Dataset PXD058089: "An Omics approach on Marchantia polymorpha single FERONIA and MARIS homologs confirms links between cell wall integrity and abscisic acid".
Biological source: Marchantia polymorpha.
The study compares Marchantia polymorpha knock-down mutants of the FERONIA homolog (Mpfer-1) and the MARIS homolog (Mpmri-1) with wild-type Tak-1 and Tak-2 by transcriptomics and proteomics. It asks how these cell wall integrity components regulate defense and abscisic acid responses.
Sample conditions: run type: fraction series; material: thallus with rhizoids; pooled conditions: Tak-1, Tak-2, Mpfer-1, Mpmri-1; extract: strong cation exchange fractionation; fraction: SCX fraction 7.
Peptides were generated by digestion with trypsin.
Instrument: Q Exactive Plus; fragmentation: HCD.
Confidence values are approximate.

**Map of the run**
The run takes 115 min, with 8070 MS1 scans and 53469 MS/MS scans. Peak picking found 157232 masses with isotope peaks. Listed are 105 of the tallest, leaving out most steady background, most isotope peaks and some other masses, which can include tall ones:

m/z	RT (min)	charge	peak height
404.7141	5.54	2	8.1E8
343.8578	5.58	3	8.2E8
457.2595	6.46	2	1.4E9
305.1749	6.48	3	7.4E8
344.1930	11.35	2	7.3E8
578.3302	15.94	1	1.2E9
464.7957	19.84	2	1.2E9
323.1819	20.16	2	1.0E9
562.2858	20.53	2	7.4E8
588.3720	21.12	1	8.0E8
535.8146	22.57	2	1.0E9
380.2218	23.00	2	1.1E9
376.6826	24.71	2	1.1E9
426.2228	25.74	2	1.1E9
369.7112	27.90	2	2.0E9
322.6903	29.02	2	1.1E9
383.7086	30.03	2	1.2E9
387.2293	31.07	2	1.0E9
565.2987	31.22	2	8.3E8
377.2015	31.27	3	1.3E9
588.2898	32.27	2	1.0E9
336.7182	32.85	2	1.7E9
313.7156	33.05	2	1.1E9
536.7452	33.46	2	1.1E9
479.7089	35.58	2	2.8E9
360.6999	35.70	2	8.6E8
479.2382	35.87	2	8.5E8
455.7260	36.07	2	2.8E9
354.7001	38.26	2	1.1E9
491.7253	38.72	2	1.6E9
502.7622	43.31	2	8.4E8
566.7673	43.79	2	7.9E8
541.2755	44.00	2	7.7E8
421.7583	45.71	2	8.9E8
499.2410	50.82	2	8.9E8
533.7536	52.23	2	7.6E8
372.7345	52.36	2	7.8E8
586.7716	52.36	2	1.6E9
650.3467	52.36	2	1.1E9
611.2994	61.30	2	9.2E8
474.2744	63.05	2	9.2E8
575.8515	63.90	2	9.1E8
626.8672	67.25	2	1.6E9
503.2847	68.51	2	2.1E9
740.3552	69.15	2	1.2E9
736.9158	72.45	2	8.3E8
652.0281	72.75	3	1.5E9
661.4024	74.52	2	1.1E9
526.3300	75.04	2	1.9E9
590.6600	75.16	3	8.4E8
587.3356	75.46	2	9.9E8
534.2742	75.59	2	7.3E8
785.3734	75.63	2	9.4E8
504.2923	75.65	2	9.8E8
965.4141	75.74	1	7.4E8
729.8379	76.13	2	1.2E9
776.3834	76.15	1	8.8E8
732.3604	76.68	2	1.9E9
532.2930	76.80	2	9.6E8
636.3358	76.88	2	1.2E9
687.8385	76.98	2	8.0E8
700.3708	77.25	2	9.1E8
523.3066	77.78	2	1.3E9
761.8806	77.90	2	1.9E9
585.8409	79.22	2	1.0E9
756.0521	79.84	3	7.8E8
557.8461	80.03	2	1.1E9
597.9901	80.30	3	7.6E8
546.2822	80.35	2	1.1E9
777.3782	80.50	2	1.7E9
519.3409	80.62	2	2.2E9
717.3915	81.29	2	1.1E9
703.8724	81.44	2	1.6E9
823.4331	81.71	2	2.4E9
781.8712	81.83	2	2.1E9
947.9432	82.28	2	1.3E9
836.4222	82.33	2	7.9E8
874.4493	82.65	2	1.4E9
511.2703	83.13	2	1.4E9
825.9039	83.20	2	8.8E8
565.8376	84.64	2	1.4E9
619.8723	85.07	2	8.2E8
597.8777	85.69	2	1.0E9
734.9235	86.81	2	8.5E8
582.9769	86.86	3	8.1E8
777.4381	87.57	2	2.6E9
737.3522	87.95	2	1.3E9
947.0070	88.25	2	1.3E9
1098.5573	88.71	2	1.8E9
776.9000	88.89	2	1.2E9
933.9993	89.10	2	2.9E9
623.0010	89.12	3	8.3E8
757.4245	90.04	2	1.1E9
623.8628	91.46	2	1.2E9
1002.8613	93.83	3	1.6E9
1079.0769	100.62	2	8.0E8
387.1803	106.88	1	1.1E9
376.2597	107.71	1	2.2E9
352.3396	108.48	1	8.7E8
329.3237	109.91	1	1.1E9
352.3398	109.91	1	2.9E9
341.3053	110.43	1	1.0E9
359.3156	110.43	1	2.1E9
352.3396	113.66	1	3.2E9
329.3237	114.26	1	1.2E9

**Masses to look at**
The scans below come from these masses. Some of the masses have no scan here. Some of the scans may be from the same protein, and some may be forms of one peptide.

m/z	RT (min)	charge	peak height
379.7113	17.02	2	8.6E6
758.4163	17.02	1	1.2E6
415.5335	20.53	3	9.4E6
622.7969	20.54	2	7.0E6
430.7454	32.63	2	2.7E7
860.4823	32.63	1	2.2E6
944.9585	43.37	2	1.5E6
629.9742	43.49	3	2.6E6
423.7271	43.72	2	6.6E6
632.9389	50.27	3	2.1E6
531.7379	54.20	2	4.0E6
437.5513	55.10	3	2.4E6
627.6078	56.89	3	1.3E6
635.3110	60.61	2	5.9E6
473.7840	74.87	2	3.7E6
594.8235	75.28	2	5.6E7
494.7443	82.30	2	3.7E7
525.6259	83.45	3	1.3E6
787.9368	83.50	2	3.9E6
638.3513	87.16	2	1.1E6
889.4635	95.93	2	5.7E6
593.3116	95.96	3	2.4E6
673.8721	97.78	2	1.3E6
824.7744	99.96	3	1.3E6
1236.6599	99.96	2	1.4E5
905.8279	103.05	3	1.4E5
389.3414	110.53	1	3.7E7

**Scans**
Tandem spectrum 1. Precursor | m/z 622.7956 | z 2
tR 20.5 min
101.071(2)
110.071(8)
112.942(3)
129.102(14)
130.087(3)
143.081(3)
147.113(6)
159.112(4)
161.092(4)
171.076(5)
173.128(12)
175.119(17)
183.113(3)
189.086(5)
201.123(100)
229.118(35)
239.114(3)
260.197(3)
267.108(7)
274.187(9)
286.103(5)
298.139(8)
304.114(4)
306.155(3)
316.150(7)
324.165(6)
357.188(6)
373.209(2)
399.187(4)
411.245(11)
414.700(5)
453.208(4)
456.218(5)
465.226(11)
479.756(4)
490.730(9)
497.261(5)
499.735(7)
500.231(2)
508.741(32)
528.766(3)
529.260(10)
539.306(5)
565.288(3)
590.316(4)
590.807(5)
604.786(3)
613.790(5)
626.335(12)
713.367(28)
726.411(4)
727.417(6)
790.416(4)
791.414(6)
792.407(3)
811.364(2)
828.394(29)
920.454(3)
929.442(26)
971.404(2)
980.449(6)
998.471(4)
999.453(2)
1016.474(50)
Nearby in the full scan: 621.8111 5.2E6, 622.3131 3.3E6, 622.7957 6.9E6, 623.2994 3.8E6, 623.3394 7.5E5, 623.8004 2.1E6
Fragment annotation: 101.071 = Q immonium; 110.071 = H immonium; 161.092 = internal ST-CO; 171.076 = internal ST-H2O; 175.119 = y1; 189.086 = internal ST; 201.123 = a2; 229.118 = b2; 274.187 = y2; 286.103 = internal STD-H2O; 298.139 = b3-H2O; 304.114 = internal STD; 316.150 = b3; 357.188 = y6++; 399.187 = b4-H2O; 411.245 = y3; 414.700 = y7++; 456.218 = y8-H2O++; 465.226 = y8++; 499.735 = y9-H2O++; 500.231 = y9-NH3++; 508.741 = y9++; 539.306 = y4; 565.288 = y10++; 613.790 = parent-H2O++; 626.335 = y5; 713.367 = y6; 811.364 = y7-NH3; 828.394 = y7; 929.442 = y8; 971.404 = b9; 998.471 = y9-H2O; 999.453 = y9-NH3; 1016.474 = y9
Match: DLSTDSSQHVR
Estimated confidence: 99%
Alternatives: n/a

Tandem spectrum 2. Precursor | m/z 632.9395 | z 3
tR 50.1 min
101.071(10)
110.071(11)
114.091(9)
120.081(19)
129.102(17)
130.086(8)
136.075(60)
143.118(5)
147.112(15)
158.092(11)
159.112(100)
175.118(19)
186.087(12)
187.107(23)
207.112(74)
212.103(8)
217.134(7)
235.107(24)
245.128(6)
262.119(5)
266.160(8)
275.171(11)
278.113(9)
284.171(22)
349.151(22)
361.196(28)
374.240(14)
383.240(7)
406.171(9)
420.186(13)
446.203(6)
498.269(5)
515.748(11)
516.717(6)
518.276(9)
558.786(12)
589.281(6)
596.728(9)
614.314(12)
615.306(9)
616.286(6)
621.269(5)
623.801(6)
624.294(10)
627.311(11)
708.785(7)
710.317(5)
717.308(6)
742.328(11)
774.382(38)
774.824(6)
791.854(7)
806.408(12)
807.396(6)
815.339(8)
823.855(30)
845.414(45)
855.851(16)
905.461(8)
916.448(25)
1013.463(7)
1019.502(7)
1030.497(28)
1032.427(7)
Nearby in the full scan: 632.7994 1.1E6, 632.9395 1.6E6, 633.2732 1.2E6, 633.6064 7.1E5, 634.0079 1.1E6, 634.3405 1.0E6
Fragment annotation: 101.071 = Q immonium; 110.071 = H immonium; 136.075 = Y immonium; 158.092 = y1-NH3; 159.112 = a2; 175.118 = y1; 187.107 = b2; 406.171 = internal YNQ; 446.203 = b4-H2O; 516.717 = y8++; 518.276 = y4; 596.728 = y9++; 708.785 = y11-NH3++; 717.308 = y11++; 823.855 = y13-CH4SO++; 855.851 = y13++; 1032.427 = y8
Match: SVYNQLC(+57.02)HDDM(+15.99)PM(+15.99)VR
Estimated confidence: 90%
Alternatives: n/a

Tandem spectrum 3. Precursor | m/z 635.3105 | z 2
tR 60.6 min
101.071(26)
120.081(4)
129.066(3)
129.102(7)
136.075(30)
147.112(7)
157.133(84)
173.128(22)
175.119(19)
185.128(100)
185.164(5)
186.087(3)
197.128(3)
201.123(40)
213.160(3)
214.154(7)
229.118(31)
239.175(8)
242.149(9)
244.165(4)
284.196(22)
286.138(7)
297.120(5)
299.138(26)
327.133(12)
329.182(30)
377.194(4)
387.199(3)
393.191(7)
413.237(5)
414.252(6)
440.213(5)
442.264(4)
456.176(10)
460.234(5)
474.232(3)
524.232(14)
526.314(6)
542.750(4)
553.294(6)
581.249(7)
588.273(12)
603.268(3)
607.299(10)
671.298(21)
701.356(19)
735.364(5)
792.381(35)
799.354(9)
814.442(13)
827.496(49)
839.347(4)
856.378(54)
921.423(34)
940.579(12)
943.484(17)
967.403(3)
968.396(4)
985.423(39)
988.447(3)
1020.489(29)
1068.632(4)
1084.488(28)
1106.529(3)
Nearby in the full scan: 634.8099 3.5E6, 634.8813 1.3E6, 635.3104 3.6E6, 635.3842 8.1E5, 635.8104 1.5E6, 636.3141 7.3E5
Fragment annotation: 101.071 = Q immonium; 120.081 = F immonium; 157.133 = a2; 175.119 = y1; 185.128 = b2; 185.164 = internal IV-CO; 186.087 = internal GQ; 201.123 = internal VE-CO; 213.160 = internal IV; 229.118 = internal VE; 284.196 = b3; 286.138 = internal VEG; 393.191 = y3; 413.237 = b4; 460.234 = y4-CH4SO; 524.232 = y4; 542.750 = y9++; 607.299 = y5-CH4SO; 671.298 = y5; 735.364 = y6-CH4SO; 792.381 = y7-CH4SO; 799.354 = y6; 839.347 = y7-NH3; 856.378 = y7; 921.423 = y8-CH4SO; 967.403 = y8-H2O; 968.396 = y8-NH3; 985.423 = y8; 1020.489 = y9-CH4SO; 1084.488 = y9
Match: AIVEGQFMAM(+15.99)R via the M+1 peak
Estimated confidence: 60%
Alternatives: AIVEGQFM(+15.99)AMR via the M+1 peak - 40%
The site of the modification is ambiguous.

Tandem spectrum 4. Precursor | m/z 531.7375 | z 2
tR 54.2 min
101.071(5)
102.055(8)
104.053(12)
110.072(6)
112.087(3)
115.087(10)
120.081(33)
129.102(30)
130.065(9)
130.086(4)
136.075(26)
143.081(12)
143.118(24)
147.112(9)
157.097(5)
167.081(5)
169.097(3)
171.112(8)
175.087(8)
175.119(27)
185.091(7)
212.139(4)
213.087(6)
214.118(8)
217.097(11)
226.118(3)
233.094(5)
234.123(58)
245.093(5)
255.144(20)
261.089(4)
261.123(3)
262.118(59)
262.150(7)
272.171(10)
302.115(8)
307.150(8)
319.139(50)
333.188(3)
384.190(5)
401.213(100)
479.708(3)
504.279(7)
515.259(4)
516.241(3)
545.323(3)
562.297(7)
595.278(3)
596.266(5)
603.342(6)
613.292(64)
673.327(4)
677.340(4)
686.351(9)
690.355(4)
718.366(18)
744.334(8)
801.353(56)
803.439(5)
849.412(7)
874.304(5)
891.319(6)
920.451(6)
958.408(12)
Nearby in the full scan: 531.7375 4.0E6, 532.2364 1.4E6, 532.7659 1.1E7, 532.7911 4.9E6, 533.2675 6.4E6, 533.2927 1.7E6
Fragment annotation: 102.055 = E immonium; 104.053 = M immonium; 112.087 = R-NH3 immonium; 120.081 = F immonium; 175.119 = y1; 185.091 = internal PD-CO; 213.087 = internal PD; 234.123 = a2; 245.093 = b2-NH3; 262.118 = b2; 302.115 = b3-NH3; 307.150 = y5++; 319.139 = b3; 384.190 = y3-NH3; 401.213 = y3; 516.241 = y4; 595.278 = y5-H2O; 596.266 = y5-NH3; 613.292 = y5; 744.334 = y6; 801.353 = y7
Match: NFGMPDPER
Estimated confidence: 99%
Alternatives: n/a

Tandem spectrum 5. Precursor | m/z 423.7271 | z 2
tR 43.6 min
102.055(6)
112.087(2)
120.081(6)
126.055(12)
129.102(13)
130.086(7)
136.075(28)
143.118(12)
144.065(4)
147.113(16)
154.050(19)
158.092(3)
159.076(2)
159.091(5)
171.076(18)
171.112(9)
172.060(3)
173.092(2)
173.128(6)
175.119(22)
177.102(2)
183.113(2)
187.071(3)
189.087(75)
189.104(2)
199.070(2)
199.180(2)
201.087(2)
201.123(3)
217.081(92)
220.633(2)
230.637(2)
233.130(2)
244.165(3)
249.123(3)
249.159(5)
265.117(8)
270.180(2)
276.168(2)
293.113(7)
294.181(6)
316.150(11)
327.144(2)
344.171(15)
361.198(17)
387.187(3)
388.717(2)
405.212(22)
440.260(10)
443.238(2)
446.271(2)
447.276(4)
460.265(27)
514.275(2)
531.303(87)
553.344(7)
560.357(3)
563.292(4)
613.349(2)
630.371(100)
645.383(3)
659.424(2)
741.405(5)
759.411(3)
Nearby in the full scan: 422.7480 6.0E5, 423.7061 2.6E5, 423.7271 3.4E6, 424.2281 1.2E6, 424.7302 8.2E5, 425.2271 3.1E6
Fragment annotation: 102.055 = E immonium; 112.087 = R-NH3 immonium; 143.118 = internal VA-CO; 158.092 = y1-NH3; 159.091 = W immonium; 171.112 = internal VA; 175.119 = y1; 189.087 = a2; 199.070 = b2-H2O; 217.081 = b2; 270.180 = internal VAV; 316.150 = b3; 344.171 = y2-NH3; 361.198 = y2; 387.187 = b4; 443.238 = y3-NH3; 460.265 = y3; 514.275 = y4-NH3; 531.303 = y4; 613.349 = y5-NH3; 630.371 = y5; 741.405 = y6-H2O; 759.411 = y6
Match: SEVAVWR
Estimated confidence: 99%
Alternatives: n/a

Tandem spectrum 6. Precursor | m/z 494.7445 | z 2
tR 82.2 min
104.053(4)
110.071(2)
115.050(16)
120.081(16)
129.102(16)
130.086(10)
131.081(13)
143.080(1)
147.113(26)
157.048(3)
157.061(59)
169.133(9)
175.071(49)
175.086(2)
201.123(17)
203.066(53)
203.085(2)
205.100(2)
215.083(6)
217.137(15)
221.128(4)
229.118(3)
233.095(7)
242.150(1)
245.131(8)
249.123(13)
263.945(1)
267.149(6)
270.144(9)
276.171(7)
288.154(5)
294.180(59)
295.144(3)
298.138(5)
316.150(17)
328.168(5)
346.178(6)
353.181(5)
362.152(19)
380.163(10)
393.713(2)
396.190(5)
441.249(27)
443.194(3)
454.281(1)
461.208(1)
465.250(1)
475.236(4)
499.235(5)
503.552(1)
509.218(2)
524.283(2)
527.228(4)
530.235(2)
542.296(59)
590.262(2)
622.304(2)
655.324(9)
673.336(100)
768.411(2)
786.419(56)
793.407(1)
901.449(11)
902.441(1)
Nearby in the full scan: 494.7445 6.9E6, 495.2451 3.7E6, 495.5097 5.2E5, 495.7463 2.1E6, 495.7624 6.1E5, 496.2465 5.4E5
Fragment annotation: 104.053 = M immonium; 120.081 = F immonium; 129.102 = y1-H2O; 130.086 = y1-NH3; 147.113 = y1; 175.071 = a2; 201.123 = internal DI-CO; 203.066 = b2; 205.100 = internal MT-CO; 215.083 = internal MT-H2O; 217.137 = internal IM-CO; 221.128 = internal TF-CO; 229.118 = internal DI; 233.095 = internal MT; 245.131 = internal IM; 249.123 = internal TF; 267.149 = internal FF-CO; 276.171 = y2-H2O; 288.154 = a3; 294.180 = y2; 295.144 = internal FF; 298.138 = b3-H2O; 316.150 = b3; 328.168 = y5-H2O++; 346.178 = internal IMT; 362.152 = internal MTF-H2O; 380.163 = internal MTF; 393.713 = y6++; 396.190 = internal TFF; 441.249 = y3; 461.208 = internal DIMT; 524.283 = y4-H2O; 527.228 = internal MTFF; 542.296 = y4; 655.324 = y5-H2O; 673.336 = y5; 768.411 = y6-H2O; 786.419 = y6; 901.449 = y7
Match: SDIMTFFK
Estimated confidence: 99%
Alternatives: n/a

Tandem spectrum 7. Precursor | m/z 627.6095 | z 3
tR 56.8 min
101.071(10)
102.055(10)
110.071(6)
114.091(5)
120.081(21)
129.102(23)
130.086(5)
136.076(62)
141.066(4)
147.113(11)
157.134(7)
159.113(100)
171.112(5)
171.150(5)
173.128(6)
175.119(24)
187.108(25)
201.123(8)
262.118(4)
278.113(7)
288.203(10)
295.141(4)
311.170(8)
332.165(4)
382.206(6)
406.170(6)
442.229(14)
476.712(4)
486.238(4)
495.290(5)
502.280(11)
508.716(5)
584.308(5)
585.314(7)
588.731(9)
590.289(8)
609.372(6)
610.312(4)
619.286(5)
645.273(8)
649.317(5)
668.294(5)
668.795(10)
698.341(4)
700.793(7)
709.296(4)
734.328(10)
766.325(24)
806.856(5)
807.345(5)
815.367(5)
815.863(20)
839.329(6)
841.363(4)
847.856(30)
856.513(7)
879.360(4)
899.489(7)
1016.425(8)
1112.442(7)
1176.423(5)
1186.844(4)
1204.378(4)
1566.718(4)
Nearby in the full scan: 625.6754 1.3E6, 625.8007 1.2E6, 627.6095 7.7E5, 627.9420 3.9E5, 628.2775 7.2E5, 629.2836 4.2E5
Compared with scan 2, this peptide measures about 15.99 Da lighter. Recurring here: scan 2's b2 and y1. Shifted by that mass, divided by the ion's charge: that scan's y4 to 502.280, y8 to 1016.425, y8++ to 508.716, y9++ to 588.731, y11++ to 709.296.
Fragment annotation: 101.071 = Q immonium; 110.071 = H immonium; 136.076 = Y immonium; 159.113 = a2; 175.119 = y1; 187.108 = b2; 278.113 = internal YN; 406.170 = internal YNQ; 502.280 = y4; 508.716 = y8++; 585.314 = y5-CH4SO; 588.731 = y9++; 645.273 = y10++; 649.317 = y5; 700.793 = y11-NH3++; 709.296 = y11++; 734.328 = y12-CH4SO++; 766.325 = y12++; 815.367 = y7-CH4SO; 847.856 = y13++; 879.360 = y7; 1016.425 = y8
Match: SVYNQLC(+57.02)HDDM(+15.99)PMVR
Estimated confidence: 95%
Alternatives: n/a

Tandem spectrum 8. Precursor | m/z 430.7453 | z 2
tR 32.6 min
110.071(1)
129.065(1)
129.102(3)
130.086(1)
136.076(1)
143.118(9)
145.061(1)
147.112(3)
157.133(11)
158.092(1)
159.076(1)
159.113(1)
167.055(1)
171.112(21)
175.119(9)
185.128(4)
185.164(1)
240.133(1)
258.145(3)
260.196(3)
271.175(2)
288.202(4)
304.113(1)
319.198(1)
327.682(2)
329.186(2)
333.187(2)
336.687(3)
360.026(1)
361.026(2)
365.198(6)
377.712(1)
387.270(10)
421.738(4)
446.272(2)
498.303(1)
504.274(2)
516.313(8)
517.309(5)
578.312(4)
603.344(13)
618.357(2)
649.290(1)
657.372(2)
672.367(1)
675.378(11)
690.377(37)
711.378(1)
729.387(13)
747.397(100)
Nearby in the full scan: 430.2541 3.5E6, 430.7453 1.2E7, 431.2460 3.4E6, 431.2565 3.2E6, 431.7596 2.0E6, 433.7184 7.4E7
Fragment annotation: 143.118 = a2; 145.061 = internal GS; 158.092 = y1-NH3; 171.112 = b2; 175.119 = y1; 240.133 = b3-H2O; 258.145 = b3; 271.175 = y2-NH3; 288.202 = y2; 304.113 = internal SSE; 336.687 = y6-H2O++; 365.198 = y7-H2O++; 387.270 = y3; 421.738 = parent-H2O++; 498.303 = y4-H2O; 516.313 = y4; 603.344 = y5; 672.367 = y6-H2O; 690.377 = y6; 729.387 = y7-H2O; 747.397 = y7
Match: IGSSEVLR
Estimated confidence: 99%
Alternatives: n/a

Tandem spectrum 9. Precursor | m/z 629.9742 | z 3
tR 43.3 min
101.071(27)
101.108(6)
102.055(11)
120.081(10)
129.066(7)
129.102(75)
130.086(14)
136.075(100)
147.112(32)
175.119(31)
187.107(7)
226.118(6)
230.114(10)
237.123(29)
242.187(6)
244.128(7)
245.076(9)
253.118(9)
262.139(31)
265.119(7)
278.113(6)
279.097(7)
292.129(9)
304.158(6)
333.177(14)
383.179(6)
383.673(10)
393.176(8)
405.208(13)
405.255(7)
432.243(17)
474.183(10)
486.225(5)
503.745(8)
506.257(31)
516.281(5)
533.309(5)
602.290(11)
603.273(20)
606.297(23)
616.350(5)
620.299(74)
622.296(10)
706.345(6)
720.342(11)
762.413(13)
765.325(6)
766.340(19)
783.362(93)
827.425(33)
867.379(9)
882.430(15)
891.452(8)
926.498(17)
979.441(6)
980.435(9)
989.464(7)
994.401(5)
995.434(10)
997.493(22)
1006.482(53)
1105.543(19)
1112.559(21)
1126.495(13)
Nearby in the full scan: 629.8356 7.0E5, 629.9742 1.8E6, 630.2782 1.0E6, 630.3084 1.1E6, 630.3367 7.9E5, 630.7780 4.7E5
Fragment annotation: 101.071 = Q immonium; 101.108 = a1; 102.055 = E immonium; 136.075 = Y immonium; 175.119 = y1; 230.114 = internal QT; 242.187 = b2; 245.076 = internal ED; 278.113 = internal YN; 292.129 = internal YQ; 304.158 = y2; 383.179 = y6-H2O++; 383.673 = y6-NH3++; 393.176 = internal YQT; 405.208 = y3; 474.183 = internal TQED; 503.745 = b8++; 506.257 = y4; 516.281 = b4-NH3; 533.309 = b4; 602.290 = y5-H2O; 603.273 = y5-NH3; 616.350 = b5-H2O; 620.299 = y5; 762.413 = b6; 766.340 = y6-NH3; 783.362 = y6; 882.430 = y7; 891.452 = b7; 979.441 = y8-H2O; 980.435 = y8-NH3; 989.464 = b8-NH3; 1006.482 = b8; 1105.543 = b9; 1126.495 = y9
Match: KLYQTQEDVYNTTER
Estimated confidence: 99%
Alternatives: n/a
Probable co-eluting peptide: ALREELDVADK (2+, m/z 629.84): 147.112 = y1; 262.139 = y2; 333.177 = y3; 432.243 = y4; 827.425 = b7; 926.498 = b8; 1112.559 = b10

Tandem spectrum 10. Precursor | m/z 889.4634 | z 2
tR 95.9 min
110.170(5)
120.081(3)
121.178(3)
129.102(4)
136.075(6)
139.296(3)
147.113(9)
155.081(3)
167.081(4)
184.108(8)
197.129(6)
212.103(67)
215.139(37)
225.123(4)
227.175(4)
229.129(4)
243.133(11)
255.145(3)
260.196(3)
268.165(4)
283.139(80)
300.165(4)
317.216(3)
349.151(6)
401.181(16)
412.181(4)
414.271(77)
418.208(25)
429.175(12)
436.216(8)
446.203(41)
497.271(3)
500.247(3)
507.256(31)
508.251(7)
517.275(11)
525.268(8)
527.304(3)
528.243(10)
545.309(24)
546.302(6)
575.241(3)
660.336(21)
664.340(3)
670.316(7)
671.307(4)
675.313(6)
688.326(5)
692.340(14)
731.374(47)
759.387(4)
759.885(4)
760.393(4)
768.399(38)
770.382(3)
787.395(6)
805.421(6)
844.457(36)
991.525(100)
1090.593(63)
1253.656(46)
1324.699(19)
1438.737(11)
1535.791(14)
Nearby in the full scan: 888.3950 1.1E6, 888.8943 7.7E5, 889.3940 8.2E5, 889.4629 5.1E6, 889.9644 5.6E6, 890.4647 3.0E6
Fragment annotation: 120.081 = F immonium; 129.102 = y1-H2O; 136.075 = Y immonium; 147.113 = y1; 155.081 = internal PG; 184.108 = internal PN-CO; 212.103 = internal PN; 215.139 = a2; 225.123 = b2-H2O; 243.133 = b2; 260.196 = y2; 268.165 = internal PGL; 283.139 = internal PNA; 317.216 = y3; 349.151 = internal NAY; 414.271 = y4; 436.216 = b4-H2O; 446.203 = internal PNAY; 497.271 = a5; 507.256 = b5-H2O; 525.268 = b5; 545.309 = y5; 660.336 = y6; 670.316 = b6-H2O; 671.307 = b6-NH3; 688.326 = b6; 692.340 = internal PNAYVF; 731.374 = y7; 759.387 = y14-H2O++; 759.885 = y14-NH3++; 768.399 = y14++; 787.395 = b7; 844.457 = y8; 991.525 = y9; 1090.593 = y10; 1253.656 = y11; 1324.699 = y12; 1438.737 = y13; 1535.791 = y14
Match: ELPNAYVFIADMPGLK
Estimated confidence: 99%
Alternatives: n/a

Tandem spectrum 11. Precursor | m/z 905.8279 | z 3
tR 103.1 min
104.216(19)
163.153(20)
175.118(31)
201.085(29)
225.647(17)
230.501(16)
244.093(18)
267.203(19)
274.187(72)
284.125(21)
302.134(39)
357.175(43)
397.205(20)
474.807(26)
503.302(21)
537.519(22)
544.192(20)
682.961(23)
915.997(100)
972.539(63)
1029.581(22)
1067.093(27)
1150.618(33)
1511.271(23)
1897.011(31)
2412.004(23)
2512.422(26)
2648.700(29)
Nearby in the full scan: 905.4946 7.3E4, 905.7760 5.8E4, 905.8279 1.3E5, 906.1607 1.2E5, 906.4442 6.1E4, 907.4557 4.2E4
Fragment annotation: 175.118 = y1; 201.085 = b2; 244.093 = internal DQ; 274.187 = y2; 284.125 = b3-H2O; 302.134 = b3; 357.175 = internal IDQ; 397.205 = b4-H2O; 915.997 = y15++; 972.539 = y16++; 1150.618 = y19++
Match: EATIDQLLPIFLELLKDEFPDVR via the M+1 peak
Estimated confidence: 90%
Alternatives: n/a

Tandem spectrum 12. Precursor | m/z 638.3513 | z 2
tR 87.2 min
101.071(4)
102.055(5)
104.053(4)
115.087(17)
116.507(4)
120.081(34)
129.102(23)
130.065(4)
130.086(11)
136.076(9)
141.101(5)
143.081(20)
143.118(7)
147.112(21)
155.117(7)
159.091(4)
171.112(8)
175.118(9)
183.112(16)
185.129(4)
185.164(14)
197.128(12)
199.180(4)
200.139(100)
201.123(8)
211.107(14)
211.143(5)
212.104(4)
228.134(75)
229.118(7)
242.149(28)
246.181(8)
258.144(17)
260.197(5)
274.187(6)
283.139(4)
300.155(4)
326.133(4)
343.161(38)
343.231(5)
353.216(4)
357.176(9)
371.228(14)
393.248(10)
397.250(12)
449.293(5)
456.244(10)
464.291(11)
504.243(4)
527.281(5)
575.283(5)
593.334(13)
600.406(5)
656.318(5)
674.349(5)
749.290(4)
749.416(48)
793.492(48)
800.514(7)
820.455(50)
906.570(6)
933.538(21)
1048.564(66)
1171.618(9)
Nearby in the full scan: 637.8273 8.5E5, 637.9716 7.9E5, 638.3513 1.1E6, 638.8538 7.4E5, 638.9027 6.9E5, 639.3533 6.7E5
Fragment annotation: 102.055 = E immonium; 120.081 = F immonium; 129.102 = y1-H2O; 130.086 = y1-NH3; 147.112 = y1; 185.129 = internal LA; 200.139 = a2; 201.123 = internal LD-CO; 211.107 = b2-NH3; 228.134 = b2; 229.118 = internal LD; 242.149 = internal LAG; 246.181 = y2; 300.155 = internal DLA; 326.133 = b3-NH3; 343.161 = b3; 357.176 = internal DLAG; 393.248 = y3; 456.244 = b4; 527.281 = b5; 593.334 = y5; 749.416 = y7; 820.455 = y8; 933.538 = y9; 1048.564 = y10
Match: NLDLAGVEAFVK
Estimated confidence: 99%
Alternatives: n/a

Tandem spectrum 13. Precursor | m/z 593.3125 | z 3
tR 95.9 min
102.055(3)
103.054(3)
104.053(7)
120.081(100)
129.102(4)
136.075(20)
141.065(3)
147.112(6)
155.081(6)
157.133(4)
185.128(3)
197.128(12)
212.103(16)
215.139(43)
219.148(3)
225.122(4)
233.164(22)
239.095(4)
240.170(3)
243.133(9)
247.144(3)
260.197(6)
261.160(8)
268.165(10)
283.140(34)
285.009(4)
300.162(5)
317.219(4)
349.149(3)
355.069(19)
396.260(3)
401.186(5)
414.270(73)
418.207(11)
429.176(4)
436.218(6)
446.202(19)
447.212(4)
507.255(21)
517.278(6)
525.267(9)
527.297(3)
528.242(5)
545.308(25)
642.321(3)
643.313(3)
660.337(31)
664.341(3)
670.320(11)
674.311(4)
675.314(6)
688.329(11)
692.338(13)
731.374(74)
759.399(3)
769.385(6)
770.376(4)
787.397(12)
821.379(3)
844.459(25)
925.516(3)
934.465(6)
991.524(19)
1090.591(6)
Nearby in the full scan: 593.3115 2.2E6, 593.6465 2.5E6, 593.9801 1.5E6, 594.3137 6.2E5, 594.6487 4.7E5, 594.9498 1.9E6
The same neutral mass as scan 10, in a different charge state and at about the same time. Recurring here: scan 10's y3, y4, y5, y6, y7, y8, y9 and y10.
Fragment annotation: 102.055 = a1; 104.053 = M immonium; 120.081 = F immonium; 129.102 = y1-H2O; 136.075 = Y immonium; 147.112 = y1; 155.081 = internal PG; 157.133 = internal IA-CO; 185.128 = internal IA; 212.103 = internal PN; 215.139 = a2; 219.148 = internal VF-CO; 225.122 = b2-H2O; 233.164 = internal FI-CO; 243.133 = b2; 247.144 = internal VF; 260.197 = y2; 261.160 = internal FI; 268.165 = internal PGL; 283.140 = internal PNA; 317.219 = y3; 349.149 = internal NAY; 396.260 = y4-H2O; 414.270 = y4; 436.218 = b4-H2O; 446.202 = internal PNAY; 507.255 = b5-H2O; 525.267 = b5; 545.308 = y5; 642.321 = y6-H2O; 643.313 = y6-NH3; 660.337 = y6; 670.320 = b6-H2O; 688.329 = b6; 692.338 = internal PNAYVF; 731.374 = y7; 759.399 = y14-H2O++; 769.385 = b7-H2O; 770.376 = b7-NH3; 787.397 = b7; 844.459 = y8; 934.465 = b8; 991.524 = y9; 1090.591 = y10
Match: ELPNAYVFIADMPGLK
Estimated confidence: 99%
Alternatives: n/a

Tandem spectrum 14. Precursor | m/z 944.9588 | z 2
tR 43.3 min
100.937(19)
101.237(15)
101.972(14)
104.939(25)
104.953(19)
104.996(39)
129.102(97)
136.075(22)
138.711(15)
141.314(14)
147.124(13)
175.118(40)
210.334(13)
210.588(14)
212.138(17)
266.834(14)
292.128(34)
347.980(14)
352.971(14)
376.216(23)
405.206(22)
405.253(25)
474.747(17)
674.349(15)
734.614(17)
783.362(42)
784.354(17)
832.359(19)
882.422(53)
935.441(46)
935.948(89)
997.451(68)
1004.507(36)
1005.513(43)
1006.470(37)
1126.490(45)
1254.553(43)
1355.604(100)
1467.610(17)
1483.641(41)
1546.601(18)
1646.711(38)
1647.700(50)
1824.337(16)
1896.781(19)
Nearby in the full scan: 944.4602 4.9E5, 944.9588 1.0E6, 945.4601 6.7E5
Fragment annotation: 136.075 = Y immonium; 175.118 = y1; 292.128 = internal YQ; 405.206 = y3; 405.253 = b3; 783.362 = y6; 784.354 = b13-NH3++; 882.422 = y7; 935.441 = parent-H2O++; 935.948 = parent-NH3++; 997.451 = y8; 1006.470 = b8; 1126.490 = y9; 1254.553 = y10; 1355.604 = y11; 1483.641 = y12; 1646.711 = y13
Match: KLYQTQEDVYNTTER via the M+1 peak
Estimated confidence: 99%
Alternatives: n/a

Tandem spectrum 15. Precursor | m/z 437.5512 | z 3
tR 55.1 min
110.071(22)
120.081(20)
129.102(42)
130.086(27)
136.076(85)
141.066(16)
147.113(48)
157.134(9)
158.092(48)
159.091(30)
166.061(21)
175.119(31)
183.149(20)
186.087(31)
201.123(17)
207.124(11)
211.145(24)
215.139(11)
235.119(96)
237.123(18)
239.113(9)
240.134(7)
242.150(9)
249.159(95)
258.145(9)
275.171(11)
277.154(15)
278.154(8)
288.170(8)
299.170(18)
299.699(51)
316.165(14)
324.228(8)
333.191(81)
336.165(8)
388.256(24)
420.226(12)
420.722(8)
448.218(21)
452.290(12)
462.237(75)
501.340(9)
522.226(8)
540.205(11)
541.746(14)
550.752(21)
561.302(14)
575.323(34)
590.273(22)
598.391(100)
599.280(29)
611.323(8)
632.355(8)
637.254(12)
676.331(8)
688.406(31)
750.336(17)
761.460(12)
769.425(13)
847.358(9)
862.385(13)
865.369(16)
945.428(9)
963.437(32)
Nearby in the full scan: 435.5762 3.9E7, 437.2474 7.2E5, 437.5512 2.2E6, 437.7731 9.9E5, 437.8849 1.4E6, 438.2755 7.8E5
Fragment annotation: 110.071 = H immonium; 129.102 = y1-H2O; 130.086 = y1-NH3; 147.113 = y1; 159.091 = W immonium; 183.149 = a2; 211.145 = b2; 316.165 = y2-NH3; 333.191 = y2; 336.165 = internal PHT; 448.218 = y3; 522.226 = internal PHTAD; 541.746 = y9-H2O++; 550.752 = y9++; 561.302 = y4; 590.273 = y10-H2O++; 599.280 = y10++; 637.254 = internal PHTADD; 676.331 = y5; 750.336 = b7; 862.385 = y7; 945.428 = y8-H2O; 963.437 = y8
Match: IPHTADDLDWK
Estimated confidence: 99%
Alternatives: n/a
Probable co-eluting peptide: NALLPSMK (2+, m/z 437.25): 186.087 = b2; 278.154 = y2; 299.170 = b3; 462.237 = y4; 575.323 = y5; 688.406 = y6

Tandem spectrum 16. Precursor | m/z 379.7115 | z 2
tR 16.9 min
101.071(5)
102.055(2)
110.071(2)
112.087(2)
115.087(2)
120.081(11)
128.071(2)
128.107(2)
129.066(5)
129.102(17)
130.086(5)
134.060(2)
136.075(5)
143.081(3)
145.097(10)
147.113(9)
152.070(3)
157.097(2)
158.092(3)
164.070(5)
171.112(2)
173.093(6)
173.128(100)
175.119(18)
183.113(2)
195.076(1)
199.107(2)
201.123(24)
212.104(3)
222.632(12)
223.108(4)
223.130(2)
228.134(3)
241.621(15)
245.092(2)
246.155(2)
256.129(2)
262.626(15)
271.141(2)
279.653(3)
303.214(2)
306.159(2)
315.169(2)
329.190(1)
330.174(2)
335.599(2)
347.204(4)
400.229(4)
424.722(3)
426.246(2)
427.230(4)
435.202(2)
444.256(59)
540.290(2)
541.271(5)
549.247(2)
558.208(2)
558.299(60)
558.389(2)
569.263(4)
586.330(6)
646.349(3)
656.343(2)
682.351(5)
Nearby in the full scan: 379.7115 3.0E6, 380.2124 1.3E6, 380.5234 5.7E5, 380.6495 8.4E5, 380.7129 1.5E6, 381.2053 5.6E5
Fragment annotation: 112.087 = R-NH3 immonium; 145.097 = internal TA-CO; 158.092 = y1-NH3; 171.112 = internal PT-CO; 173.093 = internal TA; 173.128 = a2; 175.119 = y1; 183.113 = b2-H2O; 199.107 = internal PT; 201.123 = b2; 212.104 = internal NP; 222.632 = y4++; 223.130 = y4++ isotope; 228.134 = internal LN; 246.155 = y2; 271.141 = y5-NH3++; 279.653 = y5++; 315.169 = b3; 329.190 = y3-H2O; 330.174 = y3-NH3; 347.204 = y3; 426.246 = y4-H2O; 427.230 = y4-NH3; 444.256 = y4; 540.290 = y5-H2O; 541.271 = y5-NH3; 558.299 = y5
Match: SLNPTAR
Estimated confidence: 99%
Alternatives: n/a

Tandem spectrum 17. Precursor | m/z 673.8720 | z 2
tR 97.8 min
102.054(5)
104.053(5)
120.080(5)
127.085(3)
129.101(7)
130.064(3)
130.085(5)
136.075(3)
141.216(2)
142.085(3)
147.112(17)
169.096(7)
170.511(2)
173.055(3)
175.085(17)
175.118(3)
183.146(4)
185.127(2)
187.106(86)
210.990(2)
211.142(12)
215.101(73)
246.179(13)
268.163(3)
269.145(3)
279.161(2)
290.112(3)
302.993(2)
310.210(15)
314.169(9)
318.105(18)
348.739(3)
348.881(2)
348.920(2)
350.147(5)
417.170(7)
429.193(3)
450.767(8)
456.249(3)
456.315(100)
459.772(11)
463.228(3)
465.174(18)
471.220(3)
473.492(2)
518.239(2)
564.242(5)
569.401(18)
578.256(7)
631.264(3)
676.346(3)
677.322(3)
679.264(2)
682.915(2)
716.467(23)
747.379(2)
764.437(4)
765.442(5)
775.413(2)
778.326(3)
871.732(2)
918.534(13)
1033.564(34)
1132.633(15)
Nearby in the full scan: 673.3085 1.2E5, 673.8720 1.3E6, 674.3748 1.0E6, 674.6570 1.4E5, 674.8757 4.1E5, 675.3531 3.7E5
Fragment annotation: 120.080 = F immonium; 129.101 = y1-H2O; 130.085 = y1-NH3; 147.112 = y1; 183.146 = internal IP-CO; 187.106 = a2; 211.142 = internal IP; 215.101 = b2; 246.179 = y2; 290.112 = internal DW(+15.99)-CO; 310.210 = internal PLV; 314.169 = b3; 318.105 = internal DW(+15.99); 350.147 = internal W(+15.99)F; 417.170 = internal VDW(+15.99); 429.193 = b4; 456.315 = y4; 459.772 = y7++; 463.228 = internal W(+15.99)FI; 465.174 = internal DW(+15.99)F; 564.242 = internal VDW(+15.99)F; 569.401 = y5; 578.256 = internal DW(+15.99)FI; 631.264 = b5; 716.467 = y6; 918.534 = y7; 1033.564 = y8; 1132.633 = y9
Match: DVVDW(+15.99)FIPLVK
Estimated confidence: 90%
Alternatives: n/a

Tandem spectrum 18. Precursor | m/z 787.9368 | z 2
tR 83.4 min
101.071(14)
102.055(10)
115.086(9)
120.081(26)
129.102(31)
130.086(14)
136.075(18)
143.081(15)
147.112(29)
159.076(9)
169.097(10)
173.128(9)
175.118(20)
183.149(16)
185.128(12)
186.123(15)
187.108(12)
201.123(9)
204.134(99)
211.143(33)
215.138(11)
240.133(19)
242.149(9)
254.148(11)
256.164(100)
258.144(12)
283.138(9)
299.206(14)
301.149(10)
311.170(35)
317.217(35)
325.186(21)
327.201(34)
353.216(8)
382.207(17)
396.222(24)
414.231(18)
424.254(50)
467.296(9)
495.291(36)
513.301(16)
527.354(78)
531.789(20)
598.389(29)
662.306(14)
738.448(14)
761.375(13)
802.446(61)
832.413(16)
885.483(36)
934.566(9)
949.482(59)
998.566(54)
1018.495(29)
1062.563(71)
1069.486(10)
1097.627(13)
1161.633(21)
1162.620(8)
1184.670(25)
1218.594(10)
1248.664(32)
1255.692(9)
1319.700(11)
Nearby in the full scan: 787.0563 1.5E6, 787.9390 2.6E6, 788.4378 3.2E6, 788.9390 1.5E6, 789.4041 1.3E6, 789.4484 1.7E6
Fragment annotation: 115.086 = a2; 129.102 = y1-H2O; 130.086 = y1-NH3; 143.081 = b2; 147.112 = y1; 159.076 = internal AS; 169.097 = internal AP; 183.149 = internal PL-CO; 185.128 = internal AL; 186.123 = y2-H2O; 187.108 = y2-NH3; 204.134 = y2; 211.143 = internal PL; 240.133 = internal ASV-H2O; 256.164 = b3; 258.144 = internal ASV; 299.206 = y3-H2O; 317.217 = y3; 327.201 = b4; 396.222 = b5-H2O; 414.231 = b5; 495.291 = b6-H2O; 513.301 = b6; 527.354 = y5; 531.789 = y10++; 598.389 = y6; 738.448 = y8-CH4SO; 802.446 = y8; 885.483 = y9-CH4SO; 949.482 = y9; 998.566 = y10-CH4SO; 1062.563 = y10; 1097.627 = y11-CH4SO; 1161.633 = y11; 1184.670 = y12-CH4SO; 1248.664 = y12; 1319.700 = y13
Match: AALASVIM(+15.99)GM(+15.99)APLLGK
Estimated confidence: 99%
Alternatives: n/a

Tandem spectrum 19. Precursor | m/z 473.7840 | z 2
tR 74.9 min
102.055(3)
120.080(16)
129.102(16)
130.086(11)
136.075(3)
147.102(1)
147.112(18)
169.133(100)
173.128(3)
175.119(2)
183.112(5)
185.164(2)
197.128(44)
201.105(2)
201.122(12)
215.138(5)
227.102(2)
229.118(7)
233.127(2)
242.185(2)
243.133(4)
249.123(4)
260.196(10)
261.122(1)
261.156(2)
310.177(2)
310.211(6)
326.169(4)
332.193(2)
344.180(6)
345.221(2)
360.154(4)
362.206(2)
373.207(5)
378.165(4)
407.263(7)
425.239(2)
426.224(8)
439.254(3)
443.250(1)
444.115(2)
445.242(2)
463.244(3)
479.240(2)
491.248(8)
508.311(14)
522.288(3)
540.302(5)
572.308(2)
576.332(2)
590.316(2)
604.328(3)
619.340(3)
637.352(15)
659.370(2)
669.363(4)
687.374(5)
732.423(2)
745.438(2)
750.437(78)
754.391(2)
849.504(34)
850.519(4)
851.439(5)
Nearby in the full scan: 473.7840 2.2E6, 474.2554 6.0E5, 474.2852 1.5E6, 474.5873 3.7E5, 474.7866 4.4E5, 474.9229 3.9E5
Fragment annotation: 102.055 = E immonium; 120.080 = F immonium; 129.102 = y1-H2O; 130.086 = y1-NH3; 147.112 = y1; 169.133 = a2; 197.128 = b2; 215.138 = internal IE-CO; 242.185 = y2-H2O; 243.133 = internal IE; 249.123 = internal TF; 260.196 = y2; 310.177 = y5-H2O++; 310.211 = b3; 326.169 = internal IET-H2O; 344.180 = internal IET; 360.154 = internal ETF-H2O; 362.206 = internal TFL; 378.165 = internal ETF; 407.263 = y3; 439.254 = b4; 443.250 = internal VIET; 491.248 = internal IETF; 508.311 = y4; 522.288 = b5-H2O; 540.302 = b5; 619.340 = y5-H2O; 637.352 = y5; 659.370 = a6; 669.363 = b6-H2O; 687.374 = b6; 732.423 = y6-H2O; 750.437 = y6; 849.504 = y7
Match: PVIETFLK
Estimated confidence: 99%
Alternatives: n/a

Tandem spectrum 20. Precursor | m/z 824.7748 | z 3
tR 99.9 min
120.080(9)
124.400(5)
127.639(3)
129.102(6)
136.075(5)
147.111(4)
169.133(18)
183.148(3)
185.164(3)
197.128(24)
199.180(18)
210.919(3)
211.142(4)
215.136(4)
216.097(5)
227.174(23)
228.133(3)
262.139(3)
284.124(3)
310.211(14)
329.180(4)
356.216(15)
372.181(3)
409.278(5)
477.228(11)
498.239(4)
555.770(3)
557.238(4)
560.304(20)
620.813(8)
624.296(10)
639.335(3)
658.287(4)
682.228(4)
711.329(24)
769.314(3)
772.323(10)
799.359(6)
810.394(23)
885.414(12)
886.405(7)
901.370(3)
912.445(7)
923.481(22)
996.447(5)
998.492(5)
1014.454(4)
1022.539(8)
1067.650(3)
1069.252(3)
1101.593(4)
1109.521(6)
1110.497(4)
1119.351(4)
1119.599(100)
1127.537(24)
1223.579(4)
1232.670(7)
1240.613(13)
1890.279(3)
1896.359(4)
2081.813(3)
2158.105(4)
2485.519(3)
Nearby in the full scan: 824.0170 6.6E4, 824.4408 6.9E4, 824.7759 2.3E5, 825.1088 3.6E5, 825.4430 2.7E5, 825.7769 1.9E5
Fragment annotation: 120.080 = F immonium; 129.102 = y1-H2O; 147.111 = y1; 169.133 = internal PV-CO; 183.148 = internal LP-CO; 197.128 = internal PV; 199.180 = a2; 211.142 = internal LP; 215.136 = internal IT; 216.097 = internal TN; 227.174 = b2; 228.133 = internal NI; 262.139 = y2; 284.124 = internal PAD; 310.211 = internal LPV; 329.180 = internal ITN; 356.216 = b3; 372.181 = y3-H2O; 409.278 = internal PVIV; 477.228 = y4; 557.238 = internal PADC(+57.02)I; 560.304 = y10++; 624.296 = y5; 639.335 = b6; 658.287 = internal PADC(+57.02)IT; 711.329 = y6; 799.359 = b7; 810.394 = y7; 912.445 = b8; 923.481 = y8; 1022.539 = y9; 1101.593 = y10-H2O; 1109.521 = b10-H2O; 1110.497 = b10-NH3; 1119.599 = y10; 1127.537 = b10; 1223.579 = b11-NH3; 1232.670 = y11; 1240.613 = b11
Match: LLEPADC(+57.02)ITNILPVIVSFSQDK
Estimated confidence: 99%
Alternatives: n/a

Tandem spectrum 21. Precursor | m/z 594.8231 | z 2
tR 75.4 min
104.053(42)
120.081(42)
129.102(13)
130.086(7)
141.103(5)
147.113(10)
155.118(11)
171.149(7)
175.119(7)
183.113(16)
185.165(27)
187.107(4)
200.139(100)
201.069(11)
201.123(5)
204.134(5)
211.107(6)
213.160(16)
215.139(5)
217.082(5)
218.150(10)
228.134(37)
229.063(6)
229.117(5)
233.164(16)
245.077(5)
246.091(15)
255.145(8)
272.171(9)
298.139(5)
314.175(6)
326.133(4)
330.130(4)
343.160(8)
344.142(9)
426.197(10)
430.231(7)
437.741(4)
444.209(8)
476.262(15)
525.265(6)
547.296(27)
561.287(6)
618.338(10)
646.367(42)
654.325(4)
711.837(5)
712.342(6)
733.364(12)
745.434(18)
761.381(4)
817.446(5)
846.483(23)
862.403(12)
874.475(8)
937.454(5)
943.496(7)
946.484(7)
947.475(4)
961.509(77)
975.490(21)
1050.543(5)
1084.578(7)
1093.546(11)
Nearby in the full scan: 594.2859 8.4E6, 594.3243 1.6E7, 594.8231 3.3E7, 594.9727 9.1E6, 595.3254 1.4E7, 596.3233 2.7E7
Fragment annotation: 120.081 = F immonium; 175.119 = y1; 183.113 = internal TV-H2O; 200.139 = a2; 201.123 = internal TV; 211.107 = b2-NH3; 217.082 = internal DT; 228.134 = b2; 229.117 = internal ID; 255.145 = y2-NH3; 272.171 = y2; 326.133 = b3-NH3; 343.160 = b3; 426.197 = b4-H2O; 444.209 = b4; 476.262 = y4; 525.265 = b5-H2O; 547.296 = y5; 646.367 = y6; 745.434 = y7; 846.483 = y8; 943.496 = y9-H2O; 961.509 = y9
Match: NIDTVVAGFPR
Estimated confidence: 99%
Alternatives: n/a

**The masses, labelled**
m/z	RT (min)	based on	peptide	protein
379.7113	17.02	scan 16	SLNPTAR	SHSP domain-containing protein (A0A176VR50)
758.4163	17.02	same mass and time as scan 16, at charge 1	SLNPTAR	SHSP domain-containing protein (A0A176VR50)
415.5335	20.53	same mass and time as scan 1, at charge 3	DLSTDSSQHVR	Phosphatase PP2A regulatory subunit A/Splicing factor 3B subunit 1-like HEAT repeat domain-containing protein (A0A176WKD2)
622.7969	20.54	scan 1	DLSTDSSQHVR	Phosphatase PP2A regulatory subunit A/Splicing factor 3B subunit 1-like HEAT repeat domain-containing protein (A0A176WKD2)
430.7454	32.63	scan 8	IGSSEVLR	Xylulose kinase (A0A176VX18)
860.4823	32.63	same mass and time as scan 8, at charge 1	IGSSEVLR	Xylulose kinase (A0A176VX18)
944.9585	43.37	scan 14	KLYQTQEDVYNTTER via the M+1 peak	Xylulose kinase (A0A176VX18)
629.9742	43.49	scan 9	KLYQTQEDVYNTTER	Xylulose kinase (A0A176VX18)
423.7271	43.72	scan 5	SEVAVWR	Uncharacterized protein (A0A176VM65)
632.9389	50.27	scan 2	SVYNQLC(+57.02)HDDM(+15.99)PM(+15.99)VR	Phosphatase PP2A regulatory subunit A/Splicing factor 3B subunit 1-like HEAT repeat domain-containing protein (A0A176WKD2)
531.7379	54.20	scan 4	NFGMPDPER	Xylulose kinase (A0A176VX18)
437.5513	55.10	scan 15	IPHTADDLDWK	Uncharacterized protein (A0A176VM65)
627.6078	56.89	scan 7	SVYNQLC(+57.02)HDDM(+15.99)PMVR	Phosphatase PP2A regulatory subunit A/Splicing factor 3B subunit 1-like HEAT repeat domain-containing protein (A0A176WKD2)
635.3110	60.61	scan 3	AIVEGQFMAM(+15.99)R via the M+1 peak (site uncertain)	Xylulose kinase (A0A176VX18)
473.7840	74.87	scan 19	PVIETFLK	ATP citrate synthase (A0A176WA76)
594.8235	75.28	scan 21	NIDTVVAGFPR	Uncharacterized protein (A0A176VM65)
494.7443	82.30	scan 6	SDIMTFFK	Phosphatase PP2A regulatory subunit A/Splicing factor 3B subunit 1-like HEAT repeat domain-containing protein (A0A176WKD2)
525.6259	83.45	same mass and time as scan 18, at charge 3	AALASVIM(+15.99)GM(+15.99)APLLGK	Phosphatase PP2A regulatory subunit A/Splicing factor 3B subunit 1-like HEAT repeat domain-containing protein (A0A176WKD2)
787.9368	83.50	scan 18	AALASVIM(+15.99)GM(+15.99)APLLGK	Phosphatase PP2A regulatory subunit A/Splicing factor 3B subunit 1-like HEAT repeat domain-containing protein (A0A176WKD2)
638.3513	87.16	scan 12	NLDLAGVEAFVK	ATP citrate synthase (A0A176WA76)
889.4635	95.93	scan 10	ELPNAYVFIADMPGLK	SHSP domain-containing protein (A0A176VR50)
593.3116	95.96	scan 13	ELPNAYVFIADMPGLK	SHSP domain-containing protein (A0A176VR50)
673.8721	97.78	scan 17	DVVDW(+15.99)FIPLVK	Phosphatase PP2A regulatory subunit A/Splicing factor 3B subunit 1-like HEAT repeat domain-containing protein (A0A176WKD2)
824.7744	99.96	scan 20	LLEPADC(+57.02)ITNILPVIVSFSQDK	Phosphatase PP2A regulatory subunit A/Splicing factor 3B subunit 1-like HEAT repeat domain-containing protein (A0A176WKD2)
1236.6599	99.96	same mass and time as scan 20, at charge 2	LLEPADC(+57.02)ITNILPVIVSFSQDK	Phosphatase PP2A regulatory subunit A/Splicing factor 3B subunit 1-like HEAT repeat domain-containing protein (A0A176WKD2)
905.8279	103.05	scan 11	EATIDQLLPIFLELLKDEFPDVR via the M+1 peak	Phosphatase PP2A regulatory subunit A/Splicing factor 3B subunit 1-like HEAT repeat domain-containing protein (A0A176WKD2)
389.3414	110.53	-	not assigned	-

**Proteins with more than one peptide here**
- Scans 1, 2, 6, 7, 11, 17, 18 and 20: 7 peptides of Phosphatase PP2A regulatory subunit A/Splicing factor 3B subunit 1-like HEAT repeat domain-containing protein (AXG93_4019s1070, A0A176WKD2). These scans cover residues 119-129, 263-277, 298-305, 329-350 and 423-472 of its 683 residues.
- Scans 3, 4, 8, 9 and 14: 4 peptides of Xylulose kinase (AXG93_3545s1070, A0A176VX18). These scans cover residues 106-113, 178-192, 418-428 and 433-441 of its 553 residues.
- Scans 5, 15 and 21: 3 peptides of Uncharacterized protein (AXG93_2116s1280, A0A176VM65). These scans cover residues 277-287, 325-335 and 354-360 of its 478 residues.
- Scans 10, 13 and 16: 2 peptides of SHSP domain-containing protein (AXG93_1660s1430, A0A176VR50). These scans cover residues 26-32 and 50-65 of its 154 residues.
- Scans 12 and 19: 2 peptides of ATP citrate synthase (AXG93_4908s1150, A0A176WA76). These scans cover residues 75-86 and 176-183 of its 423 residues.